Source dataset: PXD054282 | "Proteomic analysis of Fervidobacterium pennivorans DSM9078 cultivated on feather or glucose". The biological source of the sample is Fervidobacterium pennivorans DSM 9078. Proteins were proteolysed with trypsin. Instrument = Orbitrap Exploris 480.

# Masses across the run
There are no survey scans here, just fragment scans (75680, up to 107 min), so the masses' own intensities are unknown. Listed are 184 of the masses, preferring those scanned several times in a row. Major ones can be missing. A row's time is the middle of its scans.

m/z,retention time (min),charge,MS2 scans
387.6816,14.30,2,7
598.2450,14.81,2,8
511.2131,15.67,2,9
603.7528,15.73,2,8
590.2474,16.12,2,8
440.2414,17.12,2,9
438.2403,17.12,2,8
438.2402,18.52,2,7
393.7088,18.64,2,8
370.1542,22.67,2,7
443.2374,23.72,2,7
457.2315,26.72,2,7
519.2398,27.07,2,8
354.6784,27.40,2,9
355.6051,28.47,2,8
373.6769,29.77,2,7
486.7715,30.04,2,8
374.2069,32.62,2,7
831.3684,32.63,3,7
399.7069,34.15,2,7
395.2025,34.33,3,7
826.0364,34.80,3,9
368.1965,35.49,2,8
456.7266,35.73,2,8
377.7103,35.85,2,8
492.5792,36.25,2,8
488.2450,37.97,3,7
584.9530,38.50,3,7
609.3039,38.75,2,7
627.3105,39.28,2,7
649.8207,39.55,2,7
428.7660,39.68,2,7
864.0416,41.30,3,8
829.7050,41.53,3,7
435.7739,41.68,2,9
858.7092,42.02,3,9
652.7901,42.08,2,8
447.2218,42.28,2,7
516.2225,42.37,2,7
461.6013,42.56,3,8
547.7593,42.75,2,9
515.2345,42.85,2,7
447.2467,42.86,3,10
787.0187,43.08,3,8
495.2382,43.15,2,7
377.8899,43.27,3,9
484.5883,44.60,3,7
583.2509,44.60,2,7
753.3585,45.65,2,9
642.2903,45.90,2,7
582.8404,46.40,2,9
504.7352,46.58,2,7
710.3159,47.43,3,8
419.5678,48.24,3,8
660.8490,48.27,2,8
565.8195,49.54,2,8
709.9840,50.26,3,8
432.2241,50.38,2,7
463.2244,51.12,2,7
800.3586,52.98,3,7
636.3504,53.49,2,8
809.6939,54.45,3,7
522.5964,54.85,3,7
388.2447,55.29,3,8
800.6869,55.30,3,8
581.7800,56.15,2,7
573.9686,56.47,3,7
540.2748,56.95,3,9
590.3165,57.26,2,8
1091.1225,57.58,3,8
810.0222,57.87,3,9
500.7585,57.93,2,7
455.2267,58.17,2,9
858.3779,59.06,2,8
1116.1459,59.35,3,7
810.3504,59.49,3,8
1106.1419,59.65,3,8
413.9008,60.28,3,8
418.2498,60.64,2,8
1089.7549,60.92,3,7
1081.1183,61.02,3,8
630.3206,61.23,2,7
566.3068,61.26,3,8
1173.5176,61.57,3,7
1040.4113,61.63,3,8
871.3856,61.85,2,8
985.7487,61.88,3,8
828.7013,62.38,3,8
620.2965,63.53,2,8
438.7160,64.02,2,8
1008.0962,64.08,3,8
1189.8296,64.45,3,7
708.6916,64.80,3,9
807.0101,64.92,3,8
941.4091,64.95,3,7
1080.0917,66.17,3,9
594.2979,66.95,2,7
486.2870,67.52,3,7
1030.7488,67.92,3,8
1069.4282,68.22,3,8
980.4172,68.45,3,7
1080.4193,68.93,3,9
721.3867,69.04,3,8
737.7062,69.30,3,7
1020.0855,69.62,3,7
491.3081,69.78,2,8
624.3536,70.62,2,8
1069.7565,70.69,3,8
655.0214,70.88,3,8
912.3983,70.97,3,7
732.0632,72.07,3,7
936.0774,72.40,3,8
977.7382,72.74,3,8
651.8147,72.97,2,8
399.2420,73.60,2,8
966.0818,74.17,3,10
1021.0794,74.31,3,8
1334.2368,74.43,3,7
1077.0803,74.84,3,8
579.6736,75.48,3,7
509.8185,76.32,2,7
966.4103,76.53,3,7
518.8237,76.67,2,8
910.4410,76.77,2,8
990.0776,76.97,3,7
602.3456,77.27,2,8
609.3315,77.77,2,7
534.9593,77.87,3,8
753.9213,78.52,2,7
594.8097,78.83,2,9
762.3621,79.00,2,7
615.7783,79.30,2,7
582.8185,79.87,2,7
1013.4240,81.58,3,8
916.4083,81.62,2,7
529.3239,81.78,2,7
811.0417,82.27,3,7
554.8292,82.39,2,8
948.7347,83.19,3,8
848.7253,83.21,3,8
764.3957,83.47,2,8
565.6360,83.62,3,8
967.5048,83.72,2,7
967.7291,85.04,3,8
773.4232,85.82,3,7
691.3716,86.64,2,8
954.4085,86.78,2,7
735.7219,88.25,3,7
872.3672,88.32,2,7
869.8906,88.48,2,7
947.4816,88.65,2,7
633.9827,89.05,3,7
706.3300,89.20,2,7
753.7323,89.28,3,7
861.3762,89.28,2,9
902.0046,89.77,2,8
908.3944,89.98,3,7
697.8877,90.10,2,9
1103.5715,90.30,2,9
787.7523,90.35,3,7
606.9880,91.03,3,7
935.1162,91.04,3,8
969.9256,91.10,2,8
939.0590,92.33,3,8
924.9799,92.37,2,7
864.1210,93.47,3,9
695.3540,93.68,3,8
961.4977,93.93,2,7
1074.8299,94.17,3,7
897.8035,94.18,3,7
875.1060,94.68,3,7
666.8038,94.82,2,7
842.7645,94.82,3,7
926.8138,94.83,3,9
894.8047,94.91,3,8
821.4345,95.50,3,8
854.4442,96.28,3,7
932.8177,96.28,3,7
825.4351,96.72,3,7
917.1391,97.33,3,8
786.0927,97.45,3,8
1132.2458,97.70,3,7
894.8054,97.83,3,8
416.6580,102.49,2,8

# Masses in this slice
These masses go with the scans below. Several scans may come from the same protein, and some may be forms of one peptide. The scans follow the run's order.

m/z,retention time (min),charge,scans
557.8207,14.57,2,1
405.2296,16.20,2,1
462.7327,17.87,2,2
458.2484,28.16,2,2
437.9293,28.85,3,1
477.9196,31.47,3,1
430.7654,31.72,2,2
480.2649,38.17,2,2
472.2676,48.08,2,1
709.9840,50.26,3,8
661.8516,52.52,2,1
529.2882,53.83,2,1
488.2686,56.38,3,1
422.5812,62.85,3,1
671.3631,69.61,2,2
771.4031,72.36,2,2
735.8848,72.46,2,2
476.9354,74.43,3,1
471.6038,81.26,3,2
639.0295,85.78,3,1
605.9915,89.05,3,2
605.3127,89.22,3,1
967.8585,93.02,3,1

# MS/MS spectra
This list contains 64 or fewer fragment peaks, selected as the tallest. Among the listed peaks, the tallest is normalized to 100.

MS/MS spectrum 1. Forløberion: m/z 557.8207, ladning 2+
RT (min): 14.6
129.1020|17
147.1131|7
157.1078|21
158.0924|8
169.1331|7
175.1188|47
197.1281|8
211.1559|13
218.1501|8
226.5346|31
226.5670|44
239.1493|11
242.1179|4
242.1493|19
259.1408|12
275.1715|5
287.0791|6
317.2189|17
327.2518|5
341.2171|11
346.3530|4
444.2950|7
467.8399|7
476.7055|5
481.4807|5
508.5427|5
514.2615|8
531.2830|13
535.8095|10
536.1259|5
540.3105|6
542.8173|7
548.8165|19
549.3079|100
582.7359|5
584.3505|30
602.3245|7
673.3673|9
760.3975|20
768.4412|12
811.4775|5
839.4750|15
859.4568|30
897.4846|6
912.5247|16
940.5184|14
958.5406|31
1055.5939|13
Ranking:
1. RVVSAAPSATR 99%
From: ABC-type Fe3+-hydroxamate transport system, periplasmic component (Ferpe_0795, H9UBL8)
Marked peaks: 157.11 -> y1-H2O; 158.09 -> y1-NH3; 175.12 -> y1; 239.15 -> b2-NH3; 259.14 -> y2-NH3; 327.25 -> a3; 514.26 -> y5-NH3; 531.28 -> y5; 548.82 -> precursor-H2O²⁺; 549.31 -> precursor-NH3²⁺; 584.35 -> b6; 602.32 -> y6; 673.37 -> y7; 760.40 -> y8; 768.44 -> b8; 811.48 -> a9; 839.48 -> b9; 859.46 -> y9; 912.52 -> a10; 940.52 -> b10; 958.54 -> y10

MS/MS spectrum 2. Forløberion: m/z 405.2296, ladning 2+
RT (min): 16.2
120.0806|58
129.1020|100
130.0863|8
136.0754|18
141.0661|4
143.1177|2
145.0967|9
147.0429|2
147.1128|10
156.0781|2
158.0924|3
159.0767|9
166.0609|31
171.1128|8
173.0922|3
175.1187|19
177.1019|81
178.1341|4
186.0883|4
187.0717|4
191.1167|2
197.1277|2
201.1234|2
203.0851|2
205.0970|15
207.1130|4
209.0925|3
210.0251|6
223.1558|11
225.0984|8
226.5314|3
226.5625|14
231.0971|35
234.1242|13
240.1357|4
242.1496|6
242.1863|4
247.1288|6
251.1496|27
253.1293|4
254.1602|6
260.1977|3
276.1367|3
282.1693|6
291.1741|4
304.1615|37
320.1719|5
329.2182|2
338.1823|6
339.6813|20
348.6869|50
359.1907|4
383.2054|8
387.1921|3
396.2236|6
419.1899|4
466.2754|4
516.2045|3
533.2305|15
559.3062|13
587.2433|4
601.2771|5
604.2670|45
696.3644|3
Ranking:
1. IHSLKPD 90%
From: ABC-type Fe3+-hydroxamate transport system, periplasmic component (Ferpe_0795, H9UBL8)
Marked peaks: 223.16 -> a2; 231.10 -> y2; 251.15 -> b2; 320.17 -> b3-H2O; 329.22 -> SLK internal; 338.18 -> b3; 339.68 -> y6-H2O²⁺; 348.69 -> y6²⁺; 359.19 -> y3; 396.22 -> precursor-H2O²⁺; 466.28 -> HSLK internal; 559.31 -> y5; 696.36 -> y6

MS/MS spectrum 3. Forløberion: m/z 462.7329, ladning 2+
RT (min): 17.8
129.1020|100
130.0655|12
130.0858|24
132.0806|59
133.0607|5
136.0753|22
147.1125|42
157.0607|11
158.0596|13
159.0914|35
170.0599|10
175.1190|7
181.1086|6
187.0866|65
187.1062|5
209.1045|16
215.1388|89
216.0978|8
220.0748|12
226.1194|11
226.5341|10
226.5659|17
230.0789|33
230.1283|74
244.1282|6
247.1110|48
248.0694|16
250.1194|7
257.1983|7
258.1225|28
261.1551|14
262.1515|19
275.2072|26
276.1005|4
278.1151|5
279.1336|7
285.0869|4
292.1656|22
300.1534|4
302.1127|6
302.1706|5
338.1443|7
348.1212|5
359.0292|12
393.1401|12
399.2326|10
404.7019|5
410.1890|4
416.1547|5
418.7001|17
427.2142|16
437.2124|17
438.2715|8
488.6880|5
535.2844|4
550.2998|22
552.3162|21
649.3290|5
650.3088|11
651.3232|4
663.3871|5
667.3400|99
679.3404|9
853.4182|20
Ranking:
1. AWDNYKK 99%
From: ABC-type Fe3+-hydroxamate transport system, periplasmic component (Ferpe_0795, H9UBL8)
Marked peaks: 129.10 -> y1-H2O; 130.09 -> y1-NH3; 136.08 -> immonium Y; 147.11 -> y1; 159.09 -> immonium W; 230.13 -> a2; 257.20 -> y2-H2O; 258.12 -> b2; 275.21 -> y2; 393.14 -> DNY internal; 416.15 -> WDN internal; 418.70 -> y6-NH3²⁺; 427.21 -> y6²⁺; 438.27 -> y3; 535.28 -> y4-NH3; 552.32 -> y4; 649.33 -> y5-H2O; 650.31 -> y5-NH3; 667.34 -> y5; 853.42 -> y6

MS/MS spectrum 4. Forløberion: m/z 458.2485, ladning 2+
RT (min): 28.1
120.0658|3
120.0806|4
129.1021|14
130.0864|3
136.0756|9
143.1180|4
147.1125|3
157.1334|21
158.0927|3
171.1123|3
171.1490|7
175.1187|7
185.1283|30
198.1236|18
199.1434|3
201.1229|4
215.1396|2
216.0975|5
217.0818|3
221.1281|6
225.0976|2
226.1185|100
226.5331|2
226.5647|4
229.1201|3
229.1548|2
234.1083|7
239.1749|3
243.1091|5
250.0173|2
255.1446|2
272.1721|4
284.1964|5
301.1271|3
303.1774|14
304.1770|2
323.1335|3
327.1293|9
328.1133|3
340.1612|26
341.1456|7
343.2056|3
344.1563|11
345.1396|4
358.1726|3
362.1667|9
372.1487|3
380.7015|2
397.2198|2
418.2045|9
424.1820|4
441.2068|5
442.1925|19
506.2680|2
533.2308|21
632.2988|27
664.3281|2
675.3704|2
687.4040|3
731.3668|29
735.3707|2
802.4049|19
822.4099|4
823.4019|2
Ranking:
1. IAVVDDAGR 99%
From: ABC-type Fe3+-hydroxamate transport system, periplasmic component (Ferpe_0795, H9UBL8)
Marked peaks: 157.13 -> a2; 158.09 -> y1-NH3; 175.12 -> y1; 185.13 -> b2; 284.20 -> b3; 303.18 -> y3; 418.20 -> y4; 533.23 -> y5; 632.30 -> y6; 731.37 -> y7; 802.40 -> y8

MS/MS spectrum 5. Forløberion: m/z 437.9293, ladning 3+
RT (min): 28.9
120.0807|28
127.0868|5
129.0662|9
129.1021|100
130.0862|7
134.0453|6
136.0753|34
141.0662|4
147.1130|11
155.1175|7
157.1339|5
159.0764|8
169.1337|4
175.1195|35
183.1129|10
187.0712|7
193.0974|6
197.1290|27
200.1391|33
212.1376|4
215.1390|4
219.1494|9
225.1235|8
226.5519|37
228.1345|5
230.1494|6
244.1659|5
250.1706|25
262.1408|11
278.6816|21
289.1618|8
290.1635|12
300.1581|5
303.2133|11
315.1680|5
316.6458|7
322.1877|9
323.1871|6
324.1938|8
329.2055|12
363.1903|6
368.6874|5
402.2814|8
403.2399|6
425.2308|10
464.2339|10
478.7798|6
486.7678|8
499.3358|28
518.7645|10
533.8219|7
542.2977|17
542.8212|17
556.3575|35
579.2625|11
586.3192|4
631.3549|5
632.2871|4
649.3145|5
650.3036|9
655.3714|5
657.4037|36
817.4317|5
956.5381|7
Ranking:
1. NLKDALTGPVKR 99%
From: DUF2520 domain-containing protein (Ferpe_1613, H9UDS9)
Marked peaks: 175.12 -> y1; 200.14 -> a2; 228.13 -> b2; 250.17 -> y4²⁺; 278.68 -> y5²⁺; 303.21 -> y2; 315.17 -> KDA internal; 329.21 -> y6²⁺; 402.28 -> y3; 478.78 -> y9²⁺; 499.34 -> y4; 533.82 -> y10-H2O²⁺; 542.30 -> b5; 542.82 -> y10²⁺; 556.36 -> y5; 655.37 -> b6; 657.40 -> y6

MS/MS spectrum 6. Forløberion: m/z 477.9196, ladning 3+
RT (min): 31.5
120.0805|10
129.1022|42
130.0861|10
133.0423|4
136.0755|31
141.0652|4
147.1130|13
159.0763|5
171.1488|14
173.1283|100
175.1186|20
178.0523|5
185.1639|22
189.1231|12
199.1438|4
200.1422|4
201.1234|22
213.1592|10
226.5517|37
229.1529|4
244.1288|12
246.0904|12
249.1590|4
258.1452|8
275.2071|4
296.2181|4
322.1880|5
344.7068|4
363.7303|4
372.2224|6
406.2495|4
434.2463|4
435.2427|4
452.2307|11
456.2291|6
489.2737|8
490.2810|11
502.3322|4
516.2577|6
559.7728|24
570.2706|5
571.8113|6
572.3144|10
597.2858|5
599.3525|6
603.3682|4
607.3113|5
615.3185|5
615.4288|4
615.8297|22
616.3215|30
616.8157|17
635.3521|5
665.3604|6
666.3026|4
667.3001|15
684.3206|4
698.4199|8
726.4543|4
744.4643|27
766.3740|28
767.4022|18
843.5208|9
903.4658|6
Ranking:
1. SILSGAHMSIC(cam)KK 99%
From: Methylmalonyl-CoA mutase family protein (Ferpe_1615, H9UDT1)
Marked peaks: 129.10 -> y1-H2O; 130.09 -> y1-NH3; 133.04 -> immonium C(cam); 147.11 -> y1; 173.13 -> a2; 201.12 -> b2; 258.15 -> LSG internal; 275.21 -> y2; 435.24 -> y3; 452.23 -> y7²⁺; 516.26 -> y9²⁺; 559.77 -> y10²⁺; 570.27 -> b11-H2O²⁺; 607.31 -> y11-H2O²⁺; 616.32 -> y11²⁺; 635.35 -> y5; 903.47 -> y7

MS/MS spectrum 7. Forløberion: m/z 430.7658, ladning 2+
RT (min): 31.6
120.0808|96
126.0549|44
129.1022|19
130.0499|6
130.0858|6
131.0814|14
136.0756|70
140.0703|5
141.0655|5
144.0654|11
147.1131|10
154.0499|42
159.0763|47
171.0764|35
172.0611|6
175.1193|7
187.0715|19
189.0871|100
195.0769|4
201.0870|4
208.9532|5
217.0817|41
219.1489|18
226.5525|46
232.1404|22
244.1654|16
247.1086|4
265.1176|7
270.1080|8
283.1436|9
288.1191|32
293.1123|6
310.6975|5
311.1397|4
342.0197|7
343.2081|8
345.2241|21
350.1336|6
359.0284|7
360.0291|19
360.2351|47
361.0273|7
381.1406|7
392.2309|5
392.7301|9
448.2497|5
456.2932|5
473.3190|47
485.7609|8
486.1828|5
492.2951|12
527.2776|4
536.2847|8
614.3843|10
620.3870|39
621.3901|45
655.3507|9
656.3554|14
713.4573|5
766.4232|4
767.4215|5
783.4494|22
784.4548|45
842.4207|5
Ranking: no confident match

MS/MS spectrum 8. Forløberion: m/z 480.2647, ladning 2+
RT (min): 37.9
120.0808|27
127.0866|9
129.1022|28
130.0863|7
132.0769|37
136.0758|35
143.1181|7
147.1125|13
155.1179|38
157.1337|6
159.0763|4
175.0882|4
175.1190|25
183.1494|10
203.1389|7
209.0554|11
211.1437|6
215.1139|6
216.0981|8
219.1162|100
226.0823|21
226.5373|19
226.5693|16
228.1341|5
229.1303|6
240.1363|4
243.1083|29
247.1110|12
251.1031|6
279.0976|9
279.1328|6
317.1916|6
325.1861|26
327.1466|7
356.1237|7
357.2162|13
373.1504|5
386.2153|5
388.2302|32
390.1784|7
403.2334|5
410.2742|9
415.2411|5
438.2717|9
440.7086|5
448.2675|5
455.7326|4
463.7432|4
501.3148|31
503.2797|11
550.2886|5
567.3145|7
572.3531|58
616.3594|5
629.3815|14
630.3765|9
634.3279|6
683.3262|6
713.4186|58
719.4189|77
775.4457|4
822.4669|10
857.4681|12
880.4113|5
Ranking:
1. M(ox)VPLNIEK 65%
From: ABC-type Fe3+-hydroxamate transport system, periplasmic component (Ferpe_0795, H9UBL8), if the peptide is right
Marked peaks: 129.10 -> y1-H2O; 130.09 -> y1-NH3; 147.11 -> y1; 219.12 -> a2; 247.11 -> b2; 325.19 -> PLN internal; 357.22 -> y6²⁺; 438.27 -> PLNI internal; 448.27 -> precursor-CH4SO²⁺; 503.28 -> y4; 567.31 -> PLNIE internal; 616.36 -> y5; 713.42 -> y6

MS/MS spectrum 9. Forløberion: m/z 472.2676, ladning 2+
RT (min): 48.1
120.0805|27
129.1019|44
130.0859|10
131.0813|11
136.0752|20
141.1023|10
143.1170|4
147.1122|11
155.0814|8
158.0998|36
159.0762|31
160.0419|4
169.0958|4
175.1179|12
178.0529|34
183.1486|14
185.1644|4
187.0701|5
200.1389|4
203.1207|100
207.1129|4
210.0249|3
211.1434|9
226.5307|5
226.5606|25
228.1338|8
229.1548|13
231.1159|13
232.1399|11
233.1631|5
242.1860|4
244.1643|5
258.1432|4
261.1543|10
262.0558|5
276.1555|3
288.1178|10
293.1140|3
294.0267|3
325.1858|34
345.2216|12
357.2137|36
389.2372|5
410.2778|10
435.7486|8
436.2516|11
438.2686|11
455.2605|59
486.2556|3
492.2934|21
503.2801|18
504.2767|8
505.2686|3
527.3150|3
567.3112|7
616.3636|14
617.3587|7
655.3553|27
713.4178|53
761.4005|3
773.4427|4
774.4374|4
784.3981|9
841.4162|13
Ranking:
1. MVPLNIEK 99%
From: ABC-type Fe3+-hydroxamate transport system, periplasmic component (Ferpe_0795, H9UBL8)
Marked peaks: 129.10 -> y1-H2O; 130.09 -> y1-NH3; 147.11 -> y1; 203.12 -> a2; 231.12 -> b2; 258.14 -> y2-H2O; 276.16 -> y2; 325.19 -> PLN internal; 357.21 -> y6²⁺; 389.24 -> y3; 438.27 -> PLNI internal; 486.26 -> y4-NH3; 503.28 -> y4; 567.31 -> PLNIE internal; 616.36 -> y5; 713.42 -> y6

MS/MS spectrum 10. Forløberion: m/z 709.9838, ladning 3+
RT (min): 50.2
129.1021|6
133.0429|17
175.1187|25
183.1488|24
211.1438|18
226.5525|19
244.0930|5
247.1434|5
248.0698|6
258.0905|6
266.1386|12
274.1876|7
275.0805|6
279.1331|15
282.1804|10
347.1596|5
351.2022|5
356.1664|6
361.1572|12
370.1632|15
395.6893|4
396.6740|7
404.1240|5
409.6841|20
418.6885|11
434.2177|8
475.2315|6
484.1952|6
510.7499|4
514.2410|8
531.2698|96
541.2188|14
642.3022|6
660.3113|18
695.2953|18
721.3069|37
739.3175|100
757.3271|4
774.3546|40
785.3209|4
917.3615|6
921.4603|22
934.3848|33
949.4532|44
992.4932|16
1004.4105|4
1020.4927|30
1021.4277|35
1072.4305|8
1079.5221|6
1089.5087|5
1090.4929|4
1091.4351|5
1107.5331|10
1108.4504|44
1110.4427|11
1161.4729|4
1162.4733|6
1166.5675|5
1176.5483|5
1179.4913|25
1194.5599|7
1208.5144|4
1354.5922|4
Ranking: unknown

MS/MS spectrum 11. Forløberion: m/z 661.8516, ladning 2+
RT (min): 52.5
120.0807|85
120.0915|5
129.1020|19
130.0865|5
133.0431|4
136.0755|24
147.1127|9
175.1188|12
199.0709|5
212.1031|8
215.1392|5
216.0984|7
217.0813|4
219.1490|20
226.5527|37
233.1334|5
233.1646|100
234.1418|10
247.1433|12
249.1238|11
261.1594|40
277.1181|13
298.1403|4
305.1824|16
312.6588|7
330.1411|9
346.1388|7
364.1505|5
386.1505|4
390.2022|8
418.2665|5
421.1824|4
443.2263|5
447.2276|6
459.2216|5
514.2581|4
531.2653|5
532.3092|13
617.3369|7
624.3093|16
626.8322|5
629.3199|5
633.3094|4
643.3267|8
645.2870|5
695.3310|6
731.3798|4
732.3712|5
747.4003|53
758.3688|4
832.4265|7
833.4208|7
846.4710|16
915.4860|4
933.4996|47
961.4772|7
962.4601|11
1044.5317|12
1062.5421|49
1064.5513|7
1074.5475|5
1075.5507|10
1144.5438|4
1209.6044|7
Ranking:
1. LFESVSQNIASK 99%
From: DUF2520 domain-containing protein (Ferpe_1613, H9UDS9)
Marked peaks: 120.08 -> immonium F; 129.10 -> y1-H2O; 130.09 -> y1-NH3; 147.11 -> y1; 199.07 -> ES-H2O internal; 216.10 -> SQ internal; 217.08 -> ES internal; 233.16 -> a2; 234.14 -> y2; 249.12 -> FE-CO internal; 261.16 -> b2; 277.12 -> FE internal; 305.18 -> y3; 330.14 -> SQN internal; 346.14 -> FES-H2O internal; 364.15 -> FES internal; 390.20 -> b3; 418.27 -> y4; 443.23 -> SQNI internal; 459.22 -> b4-H2O; 532.31 -> y5; 747.40 -> y7; 846.47 -> y8; 915.49 -> y9-H2O; 933.50 -> y9; 1044.53 -> y10-H2O; 1062.54 -> y10; 1209.60 -> y11
Probable second peptide in the scan: FVIETNAGNTVR [z=2] - 175.12 -> y1; 247.14 -> b2; 617.34 -> y6; 731.38 -> y7; 832.43 -> y8; 1074.55 -> y10

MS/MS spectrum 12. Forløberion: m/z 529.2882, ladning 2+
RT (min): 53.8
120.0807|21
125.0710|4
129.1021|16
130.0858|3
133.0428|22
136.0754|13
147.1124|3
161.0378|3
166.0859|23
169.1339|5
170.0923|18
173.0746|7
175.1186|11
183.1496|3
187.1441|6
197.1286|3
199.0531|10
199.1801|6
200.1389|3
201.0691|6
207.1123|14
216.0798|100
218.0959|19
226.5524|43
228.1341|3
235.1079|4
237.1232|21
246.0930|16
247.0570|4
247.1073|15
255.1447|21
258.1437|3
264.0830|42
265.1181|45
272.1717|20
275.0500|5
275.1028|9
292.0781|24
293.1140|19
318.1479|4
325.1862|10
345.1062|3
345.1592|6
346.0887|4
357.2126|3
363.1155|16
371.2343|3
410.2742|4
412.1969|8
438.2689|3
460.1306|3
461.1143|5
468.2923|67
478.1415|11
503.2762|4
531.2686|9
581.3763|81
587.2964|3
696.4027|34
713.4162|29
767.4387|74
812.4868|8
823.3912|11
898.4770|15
Ranking:
1. NMVPLNIEK 45%
From: ABC-type Fe3+-hydroxamate transport system, periplasmic component (Ferpe_0795, H9UBL8), if the peptide is right
Marked peaks: 129.10 -> y1-H2O; 130.09 -> y1-NH3; 147.11 -> y1; 218.10 -> a2; 246.09 -> b2; 258.14 -> y2-H2O; 345.16 -> b3; 357.21 -> y6²⁺; 503.28 -> y4; 713.42 -> y6; 812.49 -> y7

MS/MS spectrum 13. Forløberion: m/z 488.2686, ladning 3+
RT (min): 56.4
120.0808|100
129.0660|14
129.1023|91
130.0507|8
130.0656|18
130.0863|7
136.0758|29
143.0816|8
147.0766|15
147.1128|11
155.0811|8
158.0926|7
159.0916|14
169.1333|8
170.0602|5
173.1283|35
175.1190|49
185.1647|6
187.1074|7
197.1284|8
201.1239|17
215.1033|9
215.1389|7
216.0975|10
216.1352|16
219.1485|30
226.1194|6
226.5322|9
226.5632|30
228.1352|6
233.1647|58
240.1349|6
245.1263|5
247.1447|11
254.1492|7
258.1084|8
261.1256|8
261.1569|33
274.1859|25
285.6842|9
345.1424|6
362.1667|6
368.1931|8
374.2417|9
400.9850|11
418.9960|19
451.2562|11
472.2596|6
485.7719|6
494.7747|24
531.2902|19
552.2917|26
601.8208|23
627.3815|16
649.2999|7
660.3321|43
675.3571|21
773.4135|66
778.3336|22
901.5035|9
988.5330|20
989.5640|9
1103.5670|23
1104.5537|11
Ranking:
1. IFVDSKLEQLDR 99%
From: Uncharacterized protein (Ferpe_1950, H9UEQ6)
Marked peaks: 120.08 -> immonium F; 158.09 -> y1-NH3; 175.12 -> y1; 187.11 -> VD-CO internal; 215.10 -> VD internal; 216.14 -> SK internal; 219.15 -> FV-CO internal; 233.16 -> a2; 247.14 -> FV internal; 258.11 -> EQ internal; 261.16 -> b2; 451.26 -> y7²⁺; 485.77 -> y8-H2O²⁺; 494.77 -> y8²⁺; 531.29 -> y4; 552.29 -> y9²⁺; 601.82 -> y10²⁺; 660.33 -> y5; 675.36 -> y11²⁺; 773.41 -> y6; 901.50 -> y7; 988.53 -> y8; 1103.57 -> y9

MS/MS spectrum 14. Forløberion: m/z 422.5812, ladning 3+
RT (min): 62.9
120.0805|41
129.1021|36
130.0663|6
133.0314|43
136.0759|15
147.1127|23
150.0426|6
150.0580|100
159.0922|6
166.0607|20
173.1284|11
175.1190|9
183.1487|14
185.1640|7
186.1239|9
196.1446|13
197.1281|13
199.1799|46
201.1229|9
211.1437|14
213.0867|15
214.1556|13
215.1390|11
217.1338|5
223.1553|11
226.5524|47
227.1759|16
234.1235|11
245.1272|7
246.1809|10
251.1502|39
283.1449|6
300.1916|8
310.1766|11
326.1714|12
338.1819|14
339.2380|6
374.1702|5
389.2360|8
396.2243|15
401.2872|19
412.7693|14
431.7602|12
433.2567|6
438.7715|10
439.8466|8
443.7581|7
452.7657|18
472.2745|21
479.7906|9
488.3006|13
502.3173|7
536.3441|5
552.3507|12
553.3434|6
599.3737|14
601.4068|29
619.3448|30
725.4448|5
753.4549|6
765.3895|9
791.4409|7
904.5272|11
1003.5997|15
Ranking:
1. IHSLKPDLVIM 99%
From: ABC-type Fe3+-hydroxamate transport system, periplasmic component (Ferpe_0795, H9UBL8)
Marked peaks: 150.06 -> y1; 217.13 -> b4-H2O²⁺; 223.16 -> a2; 251.15 -> b2; 326.17 -> PDL internal; 338.18 -> b3; 339.24 -> LKP internal; 396.22 -> b7²⁺; 433.26 -> b4-H2O; 443.76 -> b8-H2O²⁺; 452.77 -> b8²⁺; 791.44 -> b7; 904.53 -> b8; 1003.60 -> b9

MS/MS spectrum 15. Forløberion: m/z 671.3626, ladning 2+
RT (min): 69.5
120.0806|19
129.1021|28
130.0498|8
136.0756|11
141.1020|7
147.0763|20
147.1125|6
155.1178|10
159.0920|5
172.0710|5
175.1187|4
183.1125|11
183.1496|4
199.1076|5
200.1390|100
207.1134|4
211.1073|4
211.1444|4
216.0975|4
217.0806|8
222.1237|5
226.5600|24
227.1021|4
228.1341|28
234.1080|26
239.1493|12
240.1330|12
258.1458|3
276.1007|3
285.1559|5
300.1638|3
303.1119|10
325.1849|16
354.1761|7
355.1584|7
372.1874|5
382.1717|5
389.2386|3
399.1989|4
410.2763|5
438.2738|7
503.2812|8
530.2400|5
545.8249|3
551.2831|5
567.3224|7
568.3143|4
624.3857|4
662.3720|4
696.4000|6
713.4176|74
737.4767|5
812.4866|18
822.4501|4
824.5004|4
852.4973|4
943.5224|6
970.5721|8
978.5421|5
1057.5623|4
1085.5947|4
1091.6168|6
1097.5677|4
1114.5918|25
Compared with scan 9, the neutral mass is about 398.19 Da heavier. Shared peaks include scan 9's y1, y3, y4 and y6.
Ranking:
1. NIGNMVPLNIEK 99%
From: ABC-type Fe3+-hydroxamate transport system, periplasmic component (Ferpe_0795, H9UBL8)
Marked peaks: 129.10 -> y1-H2O; 147.11 -> y1; 172.07 -> GN internal; 183.15 -> PL-CO internal; 200.14 -> a2; 211.11 -> b2-NH3; 211.14 -> PL internal; 228.13 -> b2; 258.15 -> y2-H2O; 285.16 -> b3; 303.11 -> GNM internal; 325.18 -> PLN internal; 382.17 -> b4-NH3; 389.24 -> y3; 399.20 -> b4; 438.27 -> PLNI internal; 503.28 -> y4; 530.24 -> b5; 713.42 -> y6; 812.49 -> y7; 943.52 -> y8; 1057.56 -> y9; 1097.57 -> y10-NH3; 1114.59 -> y10

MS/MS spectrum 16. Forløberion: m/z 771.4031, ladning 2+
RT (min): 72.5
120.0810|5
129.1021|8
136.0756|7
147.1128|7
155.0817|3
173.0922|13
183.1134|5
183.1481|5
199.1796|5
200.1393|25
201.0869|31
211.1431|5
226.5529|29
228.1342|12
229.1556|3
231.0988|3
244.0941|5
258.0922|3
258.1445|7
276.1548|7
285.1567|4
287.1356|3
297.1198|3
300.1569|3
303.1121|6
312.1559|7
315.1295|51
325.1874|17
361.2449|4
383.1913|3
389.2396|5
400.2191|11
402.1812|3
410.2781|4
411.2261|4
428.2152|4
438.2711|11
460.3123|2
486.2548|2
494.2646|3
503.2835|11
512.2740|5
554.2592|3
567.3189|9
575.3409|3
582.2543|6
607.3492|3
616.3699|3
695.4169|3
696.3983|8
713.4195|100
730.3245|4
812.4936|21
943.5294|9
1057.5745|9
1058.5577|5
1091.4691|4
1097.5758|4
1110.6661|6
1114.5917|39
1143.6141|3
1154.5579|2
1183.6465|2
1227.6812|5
Against scan 15, this peptide measures about 200.08 Da heavier. The peaks in common include that scan's y1, y3, y4, y6, y7, y8, y9 and y10. Moved by the same mass: scan 15's b2 to 428.22 (b4 here), b5 to 730.32 (b7 here).
Ranking:
1. AENIGNMVPLNIEK 99%
From: ABC-type Fe3+-hydroxamate transport system, periplasmic component (Ferpe_0795, H9UBL8)
Marked peaks: 129.10 -> y1-H2O; 147.11 -> y1; 173.09 -> a2; 183.15 -> PL-CO internal; 200.14 -> NI-CO internal; 201.09 -> b2; 211.14 -> PL internal; 228.13 -> NI internal; 244.09 -> EN internal; 258.14 -> y2-H2O; 276.15 -> y2; 285.16 -> NIG internal; 287.14 -> a3; 297.12 -> b3-H2O; 303.11 -> GNM internal; 315.13 -> b3; 325.19 -> PLN internal; 389.24 -> y3; 400.22 -> a4; 402.18 -> GNMV internal; 428.22 -> b4; 438.27 -> PLNI internal; 486.25 -> y4-NH3; 503.28 -> y4; 582.25 -> b6-NH3; 616.37 -> y5; 695.42 -> y6-H2O; 696.40 -> y6-NH3; 713.42 -> y6; 730.32 -> b7; 812.49 -> y7; 943.53 -> y8; 1057.57 -> y9; 1097.58 -> y10-NH3; 1114.59 -> y10; 1227.68 -> y11

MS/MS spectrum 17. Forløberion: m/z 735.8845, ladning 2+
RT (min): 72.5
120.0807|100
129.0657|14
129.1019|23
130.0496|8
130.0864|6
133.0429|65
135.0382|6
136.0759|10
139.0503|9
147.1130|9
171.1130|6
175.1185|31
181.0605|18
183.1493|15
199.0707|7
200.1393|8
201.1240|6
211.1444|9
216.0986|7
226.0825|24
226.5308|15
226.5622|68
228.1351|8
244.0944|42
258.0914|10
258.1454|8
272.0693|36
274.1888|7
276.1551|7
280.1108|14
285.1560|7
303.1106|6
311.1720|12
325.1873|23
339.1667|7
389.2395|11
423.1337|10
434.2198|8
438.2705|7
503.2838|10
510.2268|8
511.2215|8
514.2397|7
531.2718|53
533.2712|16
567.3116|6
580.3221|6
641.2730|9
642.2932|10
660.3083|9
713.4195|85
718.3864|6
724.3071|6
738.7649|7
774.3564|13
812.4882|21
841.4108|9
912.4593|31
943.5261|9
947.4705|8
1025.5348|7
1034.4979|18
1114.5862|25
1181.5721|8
Relative to scan 16, the neutral mass is about 71.04 Da lighter. The peaks in common include scan 16's y1, y2, y3, y4, y6, y7, y8 and y10. Shifted by that mass: scan 16's b3 to 244.09 (b2 here).
Ranking:
1. ENIGNMVPLNIEK 99%
From: ABC-type Fe3+-hydroxamate transport system, periplasmic component (Ferpe_0795, H9UBL8)
Marked peaks: 129.10 -> y1-H2O; 130.09 -> y1-NH3; 147.11 -> y1; 216.10 -> a2; 226.08 -> b2-H2O; 244.09 -> b2; 258.15 -> y2-H2O; 276.16 -> y2; 285.16 -> NIG internal; 303.11 -> GNM internal; 325.19 -> PLN internal; 339.17 -> b3-H2O; 389.24 -> y3; 438.27 -> PLNI internal; 503.28 -> y4; 510.23 -> b5-H2O; 567.31 -> PLNIE internal; 641.27 -> b6-H2O; 713.42 -> y6; 812.49 -> y7; 943.53 -> y8; 1114.59 -> y10

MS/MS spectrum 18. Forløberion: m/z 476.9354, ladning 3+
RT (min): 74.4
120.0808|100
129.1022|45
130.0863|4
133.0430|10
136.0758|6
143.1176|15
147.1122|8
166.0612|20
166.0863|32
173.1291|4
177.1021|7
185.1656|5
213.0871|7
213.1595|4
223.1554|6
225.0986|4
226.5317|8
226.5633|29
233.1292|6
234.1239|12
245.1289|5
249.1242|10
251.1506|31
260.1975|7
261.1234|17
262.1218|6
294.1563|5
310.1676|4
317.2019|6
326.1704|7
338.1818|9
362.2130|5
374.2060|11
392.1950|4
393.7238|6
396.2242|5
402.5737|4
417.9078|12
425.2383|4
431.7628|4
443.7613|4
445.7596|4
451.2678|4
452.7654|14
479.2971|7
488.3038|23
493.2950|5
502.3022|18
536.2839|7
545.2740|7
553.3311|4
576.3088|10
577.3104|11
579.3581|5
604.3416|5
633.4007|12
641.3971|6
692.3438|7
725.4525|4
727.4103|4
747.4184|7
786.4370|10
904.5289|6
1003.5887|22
Against scan 14, this peptide measures about 163.06 Da heavier. Recurring here: scan 14's b2, b3, b7²⁺, b8, b8²⁺ and b9.
Ranking:
1. IHSLKPDLVIM(ox)F 99%
From: ABC-type Fe3+-hydroxamate transport system, periplasmic component (Ferpe_0795, H9UBL8)
Marked peaks: 120.08 -> immonium F; 166.09 -> y1; 223.16 -> a2; 249.12 -> y2-CH4SO; 251.15 -> b2; 326.17 -> PDL internal; 338.18 -> b3; 396.22 -> b7²⁺; 425.24 -> PDLV internal; 443.76 -> b8-H2O²⁺; 451.27 -> b4; 452.77 -> b8²⁺; 493.30 -> b9-H2O²⁺; 502.30 -> b9²⁺; 579.36 -> b5; 786.44 -> y7-CH4SO; 904.53 -> b8; 1003.59 -> b9

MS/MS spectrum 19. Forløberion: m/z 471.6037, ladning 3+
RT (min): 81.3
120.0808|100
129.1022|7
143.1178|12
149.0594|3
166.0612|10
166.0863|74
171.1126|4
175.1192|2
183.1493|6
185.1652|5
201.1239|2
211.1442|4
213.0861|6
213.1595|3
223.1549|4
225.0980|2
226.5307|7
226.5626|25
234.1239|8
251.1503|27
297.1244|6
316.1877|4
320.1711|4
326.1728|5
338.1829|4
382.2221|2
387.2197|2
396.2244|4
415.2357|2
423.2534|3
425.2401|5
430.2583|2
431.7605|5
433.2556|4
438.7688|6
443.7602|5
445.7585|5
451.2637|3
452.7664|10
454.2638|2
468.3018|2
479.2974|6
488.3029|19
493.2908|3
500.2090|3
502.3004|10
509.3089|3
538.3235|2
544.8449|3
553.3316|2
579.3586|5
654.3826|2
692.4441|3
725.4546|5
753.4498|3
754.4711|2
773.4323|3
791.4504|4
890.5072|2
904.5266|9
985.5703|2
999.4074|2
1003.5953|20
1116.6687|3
Relative to scan 18, the neutral mass is about 16.00 Da lighter. Shared peaks include that scan's b4, b5, b7²⁺, b8, b8²⁺, b9, b9²⁺ and y1.
Ranking:
1. IHSLKPDLVIMF 99%
From: ABC-type Fe3+-hydroxamate transport system, periplasmic component (Ferpe_0795, H9UBL8)
Marked peaks: 120.08 -> immonium F; 166.09 -> y1; 185.17 -> LV-CO internal; 201.12 -> SL internal; 213.09 -> PD internal; 213.16 -> LV internal; 223.15 -> a2; 225.10 -> HS internal; 251.15 -> b2; 297.12 -> y2; 320.17 -> b3-H2O; 326.17 -> PDL internal; 338.18 -> b3; 387.22 -> b7-H2O²⁺; 396.22 -> b7²⁺; 425.24 -> PDLV internal; 433.26 -> b4-H2O; 443.76 -> b8-H2O²⁺; 451.26 -> b4; 452.77 -> b8²⁺; 454.26 -> LKPD internal; 493.29 -> b9-H2O²⁺; 502.30 -> b9²⁺; 538.32 -> PDLVI internal; 579.36 -> b5; 773.43 -> b7-H2O; 904.53 -> b8; 1003.60 -> b9; 1116.67 -> b10

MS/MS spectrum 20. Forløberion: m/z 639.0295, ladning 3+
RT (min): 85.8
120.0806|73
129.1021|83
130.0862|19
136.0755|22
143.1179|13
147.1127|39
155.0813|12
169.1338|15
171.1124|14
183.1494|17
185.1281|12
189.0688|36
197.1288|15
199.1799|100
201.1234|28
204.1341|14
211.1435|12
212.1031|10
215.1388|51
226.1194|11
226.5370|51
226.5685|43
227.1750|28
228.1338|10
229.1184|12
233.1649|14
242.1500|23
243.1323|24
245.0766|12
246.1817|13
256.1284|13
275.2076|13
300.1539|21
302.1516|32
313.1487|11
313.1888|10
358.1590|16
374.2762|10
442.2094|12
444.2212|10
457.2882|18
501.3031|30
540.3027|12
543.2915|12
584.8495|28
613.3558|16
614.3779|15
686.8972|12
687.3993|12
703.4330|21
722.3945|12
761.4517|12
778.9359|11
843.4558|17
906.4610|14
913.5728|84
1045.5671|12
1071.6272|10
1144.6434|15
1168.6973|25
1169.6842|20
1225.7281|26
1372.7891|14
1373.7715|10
Ranking:
1. MGIAAVFGPGTPISEIVKK 99%
From: Methylmalonyl-CoA mutase family protein (Ferpe_1615, H9UDT1)
Marked peaks: 120.08 -> immonium F; 129.10 -> y1-H2O; 130.09 -> y1-NH3; 147.11 -> y1; 189.07 -> b2; 212.10 -> GPG internal; 242.15 -> GIA internal; 256.13 -> PGT internal; 275.21 -> y2; 302.15 -> b3; 313.15 -> GPGT internal; 313.19 -> GIAA internal; 374.28 -> y3; 444.22 -> b5; 457.29 -> y8²⁺; 540.30 -> PISEI internal; 543.29 -> b6; 584.85 -> y11²⁺; 613.36 -> y12²⁺; 686.90 -> y13²⁺; 687.40 -> y13²⁺ iso1; 703.43 -> y6; 913.57 -> y8; 1071.63 -> y10; 1168.70 -> y11; 1225.73 -> y12; 1372.79 -> y13

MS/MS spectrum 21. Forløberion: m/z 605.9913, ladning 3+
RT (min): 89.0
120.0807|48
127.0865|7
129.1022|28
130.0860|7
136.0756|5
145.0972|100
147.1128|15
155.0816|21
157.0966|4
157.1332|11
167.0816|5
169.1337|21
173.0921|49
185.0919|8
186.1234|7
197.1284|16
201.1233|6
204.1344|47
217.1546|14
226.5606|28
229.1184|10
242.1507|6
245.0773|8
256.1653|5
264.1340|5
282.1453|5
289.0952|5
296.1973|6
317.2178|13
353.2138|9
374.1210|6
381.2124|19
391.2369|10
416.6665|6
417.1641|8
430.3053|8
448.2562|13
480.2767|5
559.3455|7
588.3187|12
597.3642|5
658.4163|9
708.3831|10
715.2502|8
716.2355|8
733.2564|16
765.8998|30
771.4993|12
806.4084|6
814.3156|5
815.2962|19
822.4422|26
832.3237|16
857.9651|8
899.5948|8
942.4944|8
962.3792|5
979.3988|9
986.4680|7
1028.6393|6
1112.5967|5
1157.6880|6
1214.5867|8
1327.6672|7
Ranking:
1. TAIDEEEEKLVELIGK 99%
From: Uncharacterized protein (Ferpe_1950, H9UEQ6)
Marked peaks: 129.10 -> y1-H2O; 130.09 -> y1-NH3; 145.10 -> a2; 147.11 -> y1; 155.08 -> b2-H2O; 173.09 -> b2; 186.12 -> y2-H2O; 201.12 -> ID-CO internal; 204.13 -> y2; 229.12 -> ID internal; 245.08 -> DE internal; 317.22 -> y3; 374.12 -> DEE internal; 430.31 -> y4; 559.35 -> y5; 658.42 -> y6; 708.38 -> y12²⁺; 765.90 -> y13²⁺; 771.50 -> y7; 822.44 -> y14²⁺; 857.97 -> y15²⁺; 899.59 -> y8; 1028.64 -> y9; 1157.69 -> y10

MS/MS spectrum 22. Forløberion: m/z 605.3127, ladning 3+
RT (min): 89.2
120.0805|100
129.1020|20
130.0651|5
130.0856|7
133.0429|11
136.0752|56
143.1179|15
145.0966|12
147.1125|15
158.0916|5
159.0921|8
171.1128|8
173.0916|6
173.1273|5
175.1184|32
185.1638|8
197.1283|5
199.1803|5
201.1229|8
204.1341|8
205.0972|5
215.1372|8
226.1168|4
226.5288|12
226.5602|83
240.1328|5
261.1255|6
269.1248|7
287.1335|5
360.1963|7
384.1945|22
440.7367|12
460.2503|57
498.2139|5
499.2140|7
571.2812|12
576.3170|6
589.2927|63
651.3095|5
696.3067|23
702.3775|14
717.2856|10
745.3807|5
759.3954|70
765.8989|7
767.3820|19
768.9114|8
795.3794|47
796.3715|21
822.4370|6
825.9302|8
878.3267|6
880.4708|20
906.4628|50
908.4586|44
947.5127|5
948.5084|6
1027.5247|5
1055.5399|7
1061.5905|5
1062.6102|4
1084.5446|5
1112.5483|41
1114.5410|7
Ranking:
1. YNFRDVIFGIEGVER 99%
From: DUF2520 domain-containing protein (Ferpe_1613, H9UDS9)
Marked peaks: 120.08 -> immonium F; 136.08 -> immonium Y; 143.12 -> GI-CO internal; 158.09 -> y1-NH3; 171.11 -> GI internal; 175.12 -> y1; 205.10 -> FG internal; 287.13 -> y2-NH3; 460.25 -> y4; 571.28 -> y5-H2O; 589.29 -> y5; 696.31 -> b5; 702.38 -> y6; 759.40 -> y7; 767.38 -> a6; 768.91 -> y13²⁺; 795.38 -> b6; 825.93 -> y14²⁺; 880.47 -> a7; 906.46 -> y8; 908.46 -> b7; 1112.55 -> b9

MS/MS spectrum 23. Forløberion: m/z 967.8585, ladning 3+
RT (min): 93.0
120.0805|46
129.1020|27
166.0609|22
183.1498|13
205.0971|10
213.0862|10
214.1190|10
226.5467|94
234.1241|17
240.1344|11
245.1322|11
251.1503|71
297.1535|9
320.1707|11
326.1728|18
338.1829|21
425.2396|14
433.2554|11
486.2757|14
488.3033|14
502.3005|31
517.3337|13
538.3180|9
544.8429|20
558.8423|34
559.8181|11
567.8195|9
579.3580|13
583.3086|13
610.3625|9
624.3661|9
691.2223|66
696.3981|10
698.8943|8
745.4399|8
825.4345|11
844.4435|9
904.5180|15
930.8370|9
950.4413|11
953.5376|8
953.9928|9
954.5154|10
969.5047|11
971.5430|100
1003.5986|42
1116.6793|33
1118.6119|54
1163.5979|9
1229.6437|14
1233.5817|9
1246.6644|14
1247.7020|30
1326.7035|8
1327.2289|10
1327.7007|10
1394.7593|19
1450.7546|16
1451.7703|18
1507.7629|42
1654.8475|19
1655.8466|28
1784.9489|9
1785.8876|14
Relative to scan 19, the neutral mass is about 1488.76 Da heavier. Shared peaks include that scan's b2, b3, b5, b8, b9, b9²⁺ and b10. Moved by the same mass: scan 19's y1 to 1654.85 (y14 here), y2 to 1785.89 (y15 here).
Ranking:
1. IHSLKPDLVIMFGGFQFPEVEKLEK 99%
From: ABC-type Fe3+-hydroxamate transport system, periplasmic component (Ferpe_0795, H9UBL8)
Marked peaks: 120.08 -> immonium F; 129.10 -> y1-H2O; 205.10 -> FG internal; 213.09 -> PD internal; 245.13 -> IM internal; 251.15 -> b2; 320.17 -> b3-H2O; 326.17 -> PDL internal; 338.18 -> b3; 425.24 -> PDLV internal; 433.26 -> b4-H2O; 486.28 -> y8²⁺; 502.30 -> b9²⁺; 517.33 -> y4; 558.84 -> b10²⁺; 559.82 -> y9²⁺; 579.36 -> b5; 583.31 -> PEVEK internal; 624.37 -> b11²⁺; 745.44 -> y6; 904.52 -> b8; 953.54 -> y8-H2O; 954.52 -> y8-NH3; 971.54 -> y8; 1003.60 -> b9; 1116.68 -> b10; 1118.61 -> y9; 1229.64 -> y10-NH3; 1246.66 -> y10; 1247.70 -> b11; 1450.75 -> y12; 1451.77 -> y12 iso1; 1507.76 -> y13; 1654.85 -> y14; 1655.85 -> y14 iso1; 1785.89 -> y15

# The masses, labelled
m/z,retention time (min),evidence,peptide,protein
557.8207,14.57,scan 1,RVVSAAPSATR,"ABC-type Fe3+-hydroxamate transport system, periplasmic component (H9UBL8)"
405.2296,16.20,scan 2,IHSLKPD,"ABC-type Fe3+-hydroxamate transport system, periplasmic component (H9UBL8)"
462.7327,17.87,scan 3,AWDNYKK,"ABC-type Fe3+-hydroxamate transport system, periplasmic component (H9UBL8)"
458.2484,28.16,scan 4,IAVVDDAGR,"ABC-type Fe3+-hydroxamate transport system, periplasmic component (H9UBL8)"
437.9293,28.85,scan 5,NLKDALTGPVKR,DUF2520 domain-containing protein (H9UDS9)
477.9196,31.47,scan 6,SILSGAHMSIC(cam)KK,Methylmalonyl-CoA mutase family protein (H9UDT1)
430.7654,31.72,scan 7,unknown,-
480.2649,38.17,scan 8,M(ox)VPLNIEK (uncertain),"ABC-type Fe3+-hydroxamate transport system, periplasmic component (H9UBL8), if the peptide is right"
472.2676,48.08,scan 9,MVPLNIEK,"ABC-type Fe3+-hydroxamate transport system, periplasmic component (H9UBL8)"
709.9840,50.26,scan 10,unknown,-
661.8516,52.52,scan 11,LFESVSQNIASK,DUF2520 domain-containing protein (H9UDS9)
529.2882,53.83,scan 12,NMVPLNIEK (only a guess),"ABC-type Fe3+-hydroxamate transport system, periplasmic component (H9UBL8), if the peptide is right"
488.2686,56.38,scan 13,IFVDSKLEQLDR,Uncharacterized protein (H9UEQ6)
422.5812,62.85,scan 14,IHSLKPDLVIM,"ABC-type Fe3+-hydroxamate transport system, periplasmic component (H9UBL8)"
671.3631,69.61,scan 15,NIGNMVPLNIEK,"ABC-type Fe3+-hydroxamate transport system, periplasmic component (H9UBL8)"
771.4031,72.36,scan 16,AENIGNMVPLNIEK,"ABC-type Fe3+-hydroxamate transport system, periplasmic component (H9UBL8)"
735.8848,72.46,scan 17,ENIGNMVPLNIEK,"ABC-type Fe3+-hydroxamate transport system, periplasmic component (H9UBL8)"
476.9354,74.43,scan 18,IHSLKPDLVIM(ox)F,"ABC-type Fe3+-hydroxamate transport system, periplasmic component (H9UBL8)"
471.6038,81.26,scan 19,IHSLKPDLVIMF,"ABC-type Fe3+-hydroxamate transport system, periplasmic component (H9UBL8)"
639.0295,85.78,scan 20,MGIAAVFGPGTPISEIVKK,Methylmalonyl-CoA mutase family protein (H9UDT1)
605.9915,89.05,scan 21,TAIDEEEEKLVELIGK,Uncharacterized protein (H9UEQ6)
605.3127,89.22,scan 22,YNFRDVIFGIEGVER,DUF2520 domain-containing protein (H9UDS9)
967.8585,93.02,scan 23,IHSLKPDLVIMFGGFQFPEVEKLEK,"ABC-type Fe3+-hydroxamate transport system, periplasmic component (H9UBL8)"

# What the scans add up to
- Scans 1, 2, 3, 4, 9, 14, 15, 16, 17, 18, 19 and 23: 11 peptides of ABC-type Fe3+-hydroxamate transport system, periplasmic component (Ferpe_0795, H9UBL8). These scans cover residues 28-36, 46-56 and 72-117 of its 302 residues. Scans 8 and 12 may belong here too.
- Scans 5, 11 and 22: 3 peptides of DUF2520 domain-containing protein (Ferpe_1613, H9UDS9). These scans cover residues 130-144 and 210-233 of its 270 residues.
- Scans 6 and 20: 2 peptides of Methylmalonyl-CoA mutase family protein (Ferpe_1615, H9UDT1). These scans cover residues 62-74 and 105-123 of its 133 residues.
- Scans 13 and 21: 2 peptides of Uncharacterized protein (Ferpe_1950, H9UEQ6). These scans cover residues 35-50 and 53-64 of its 225 residues.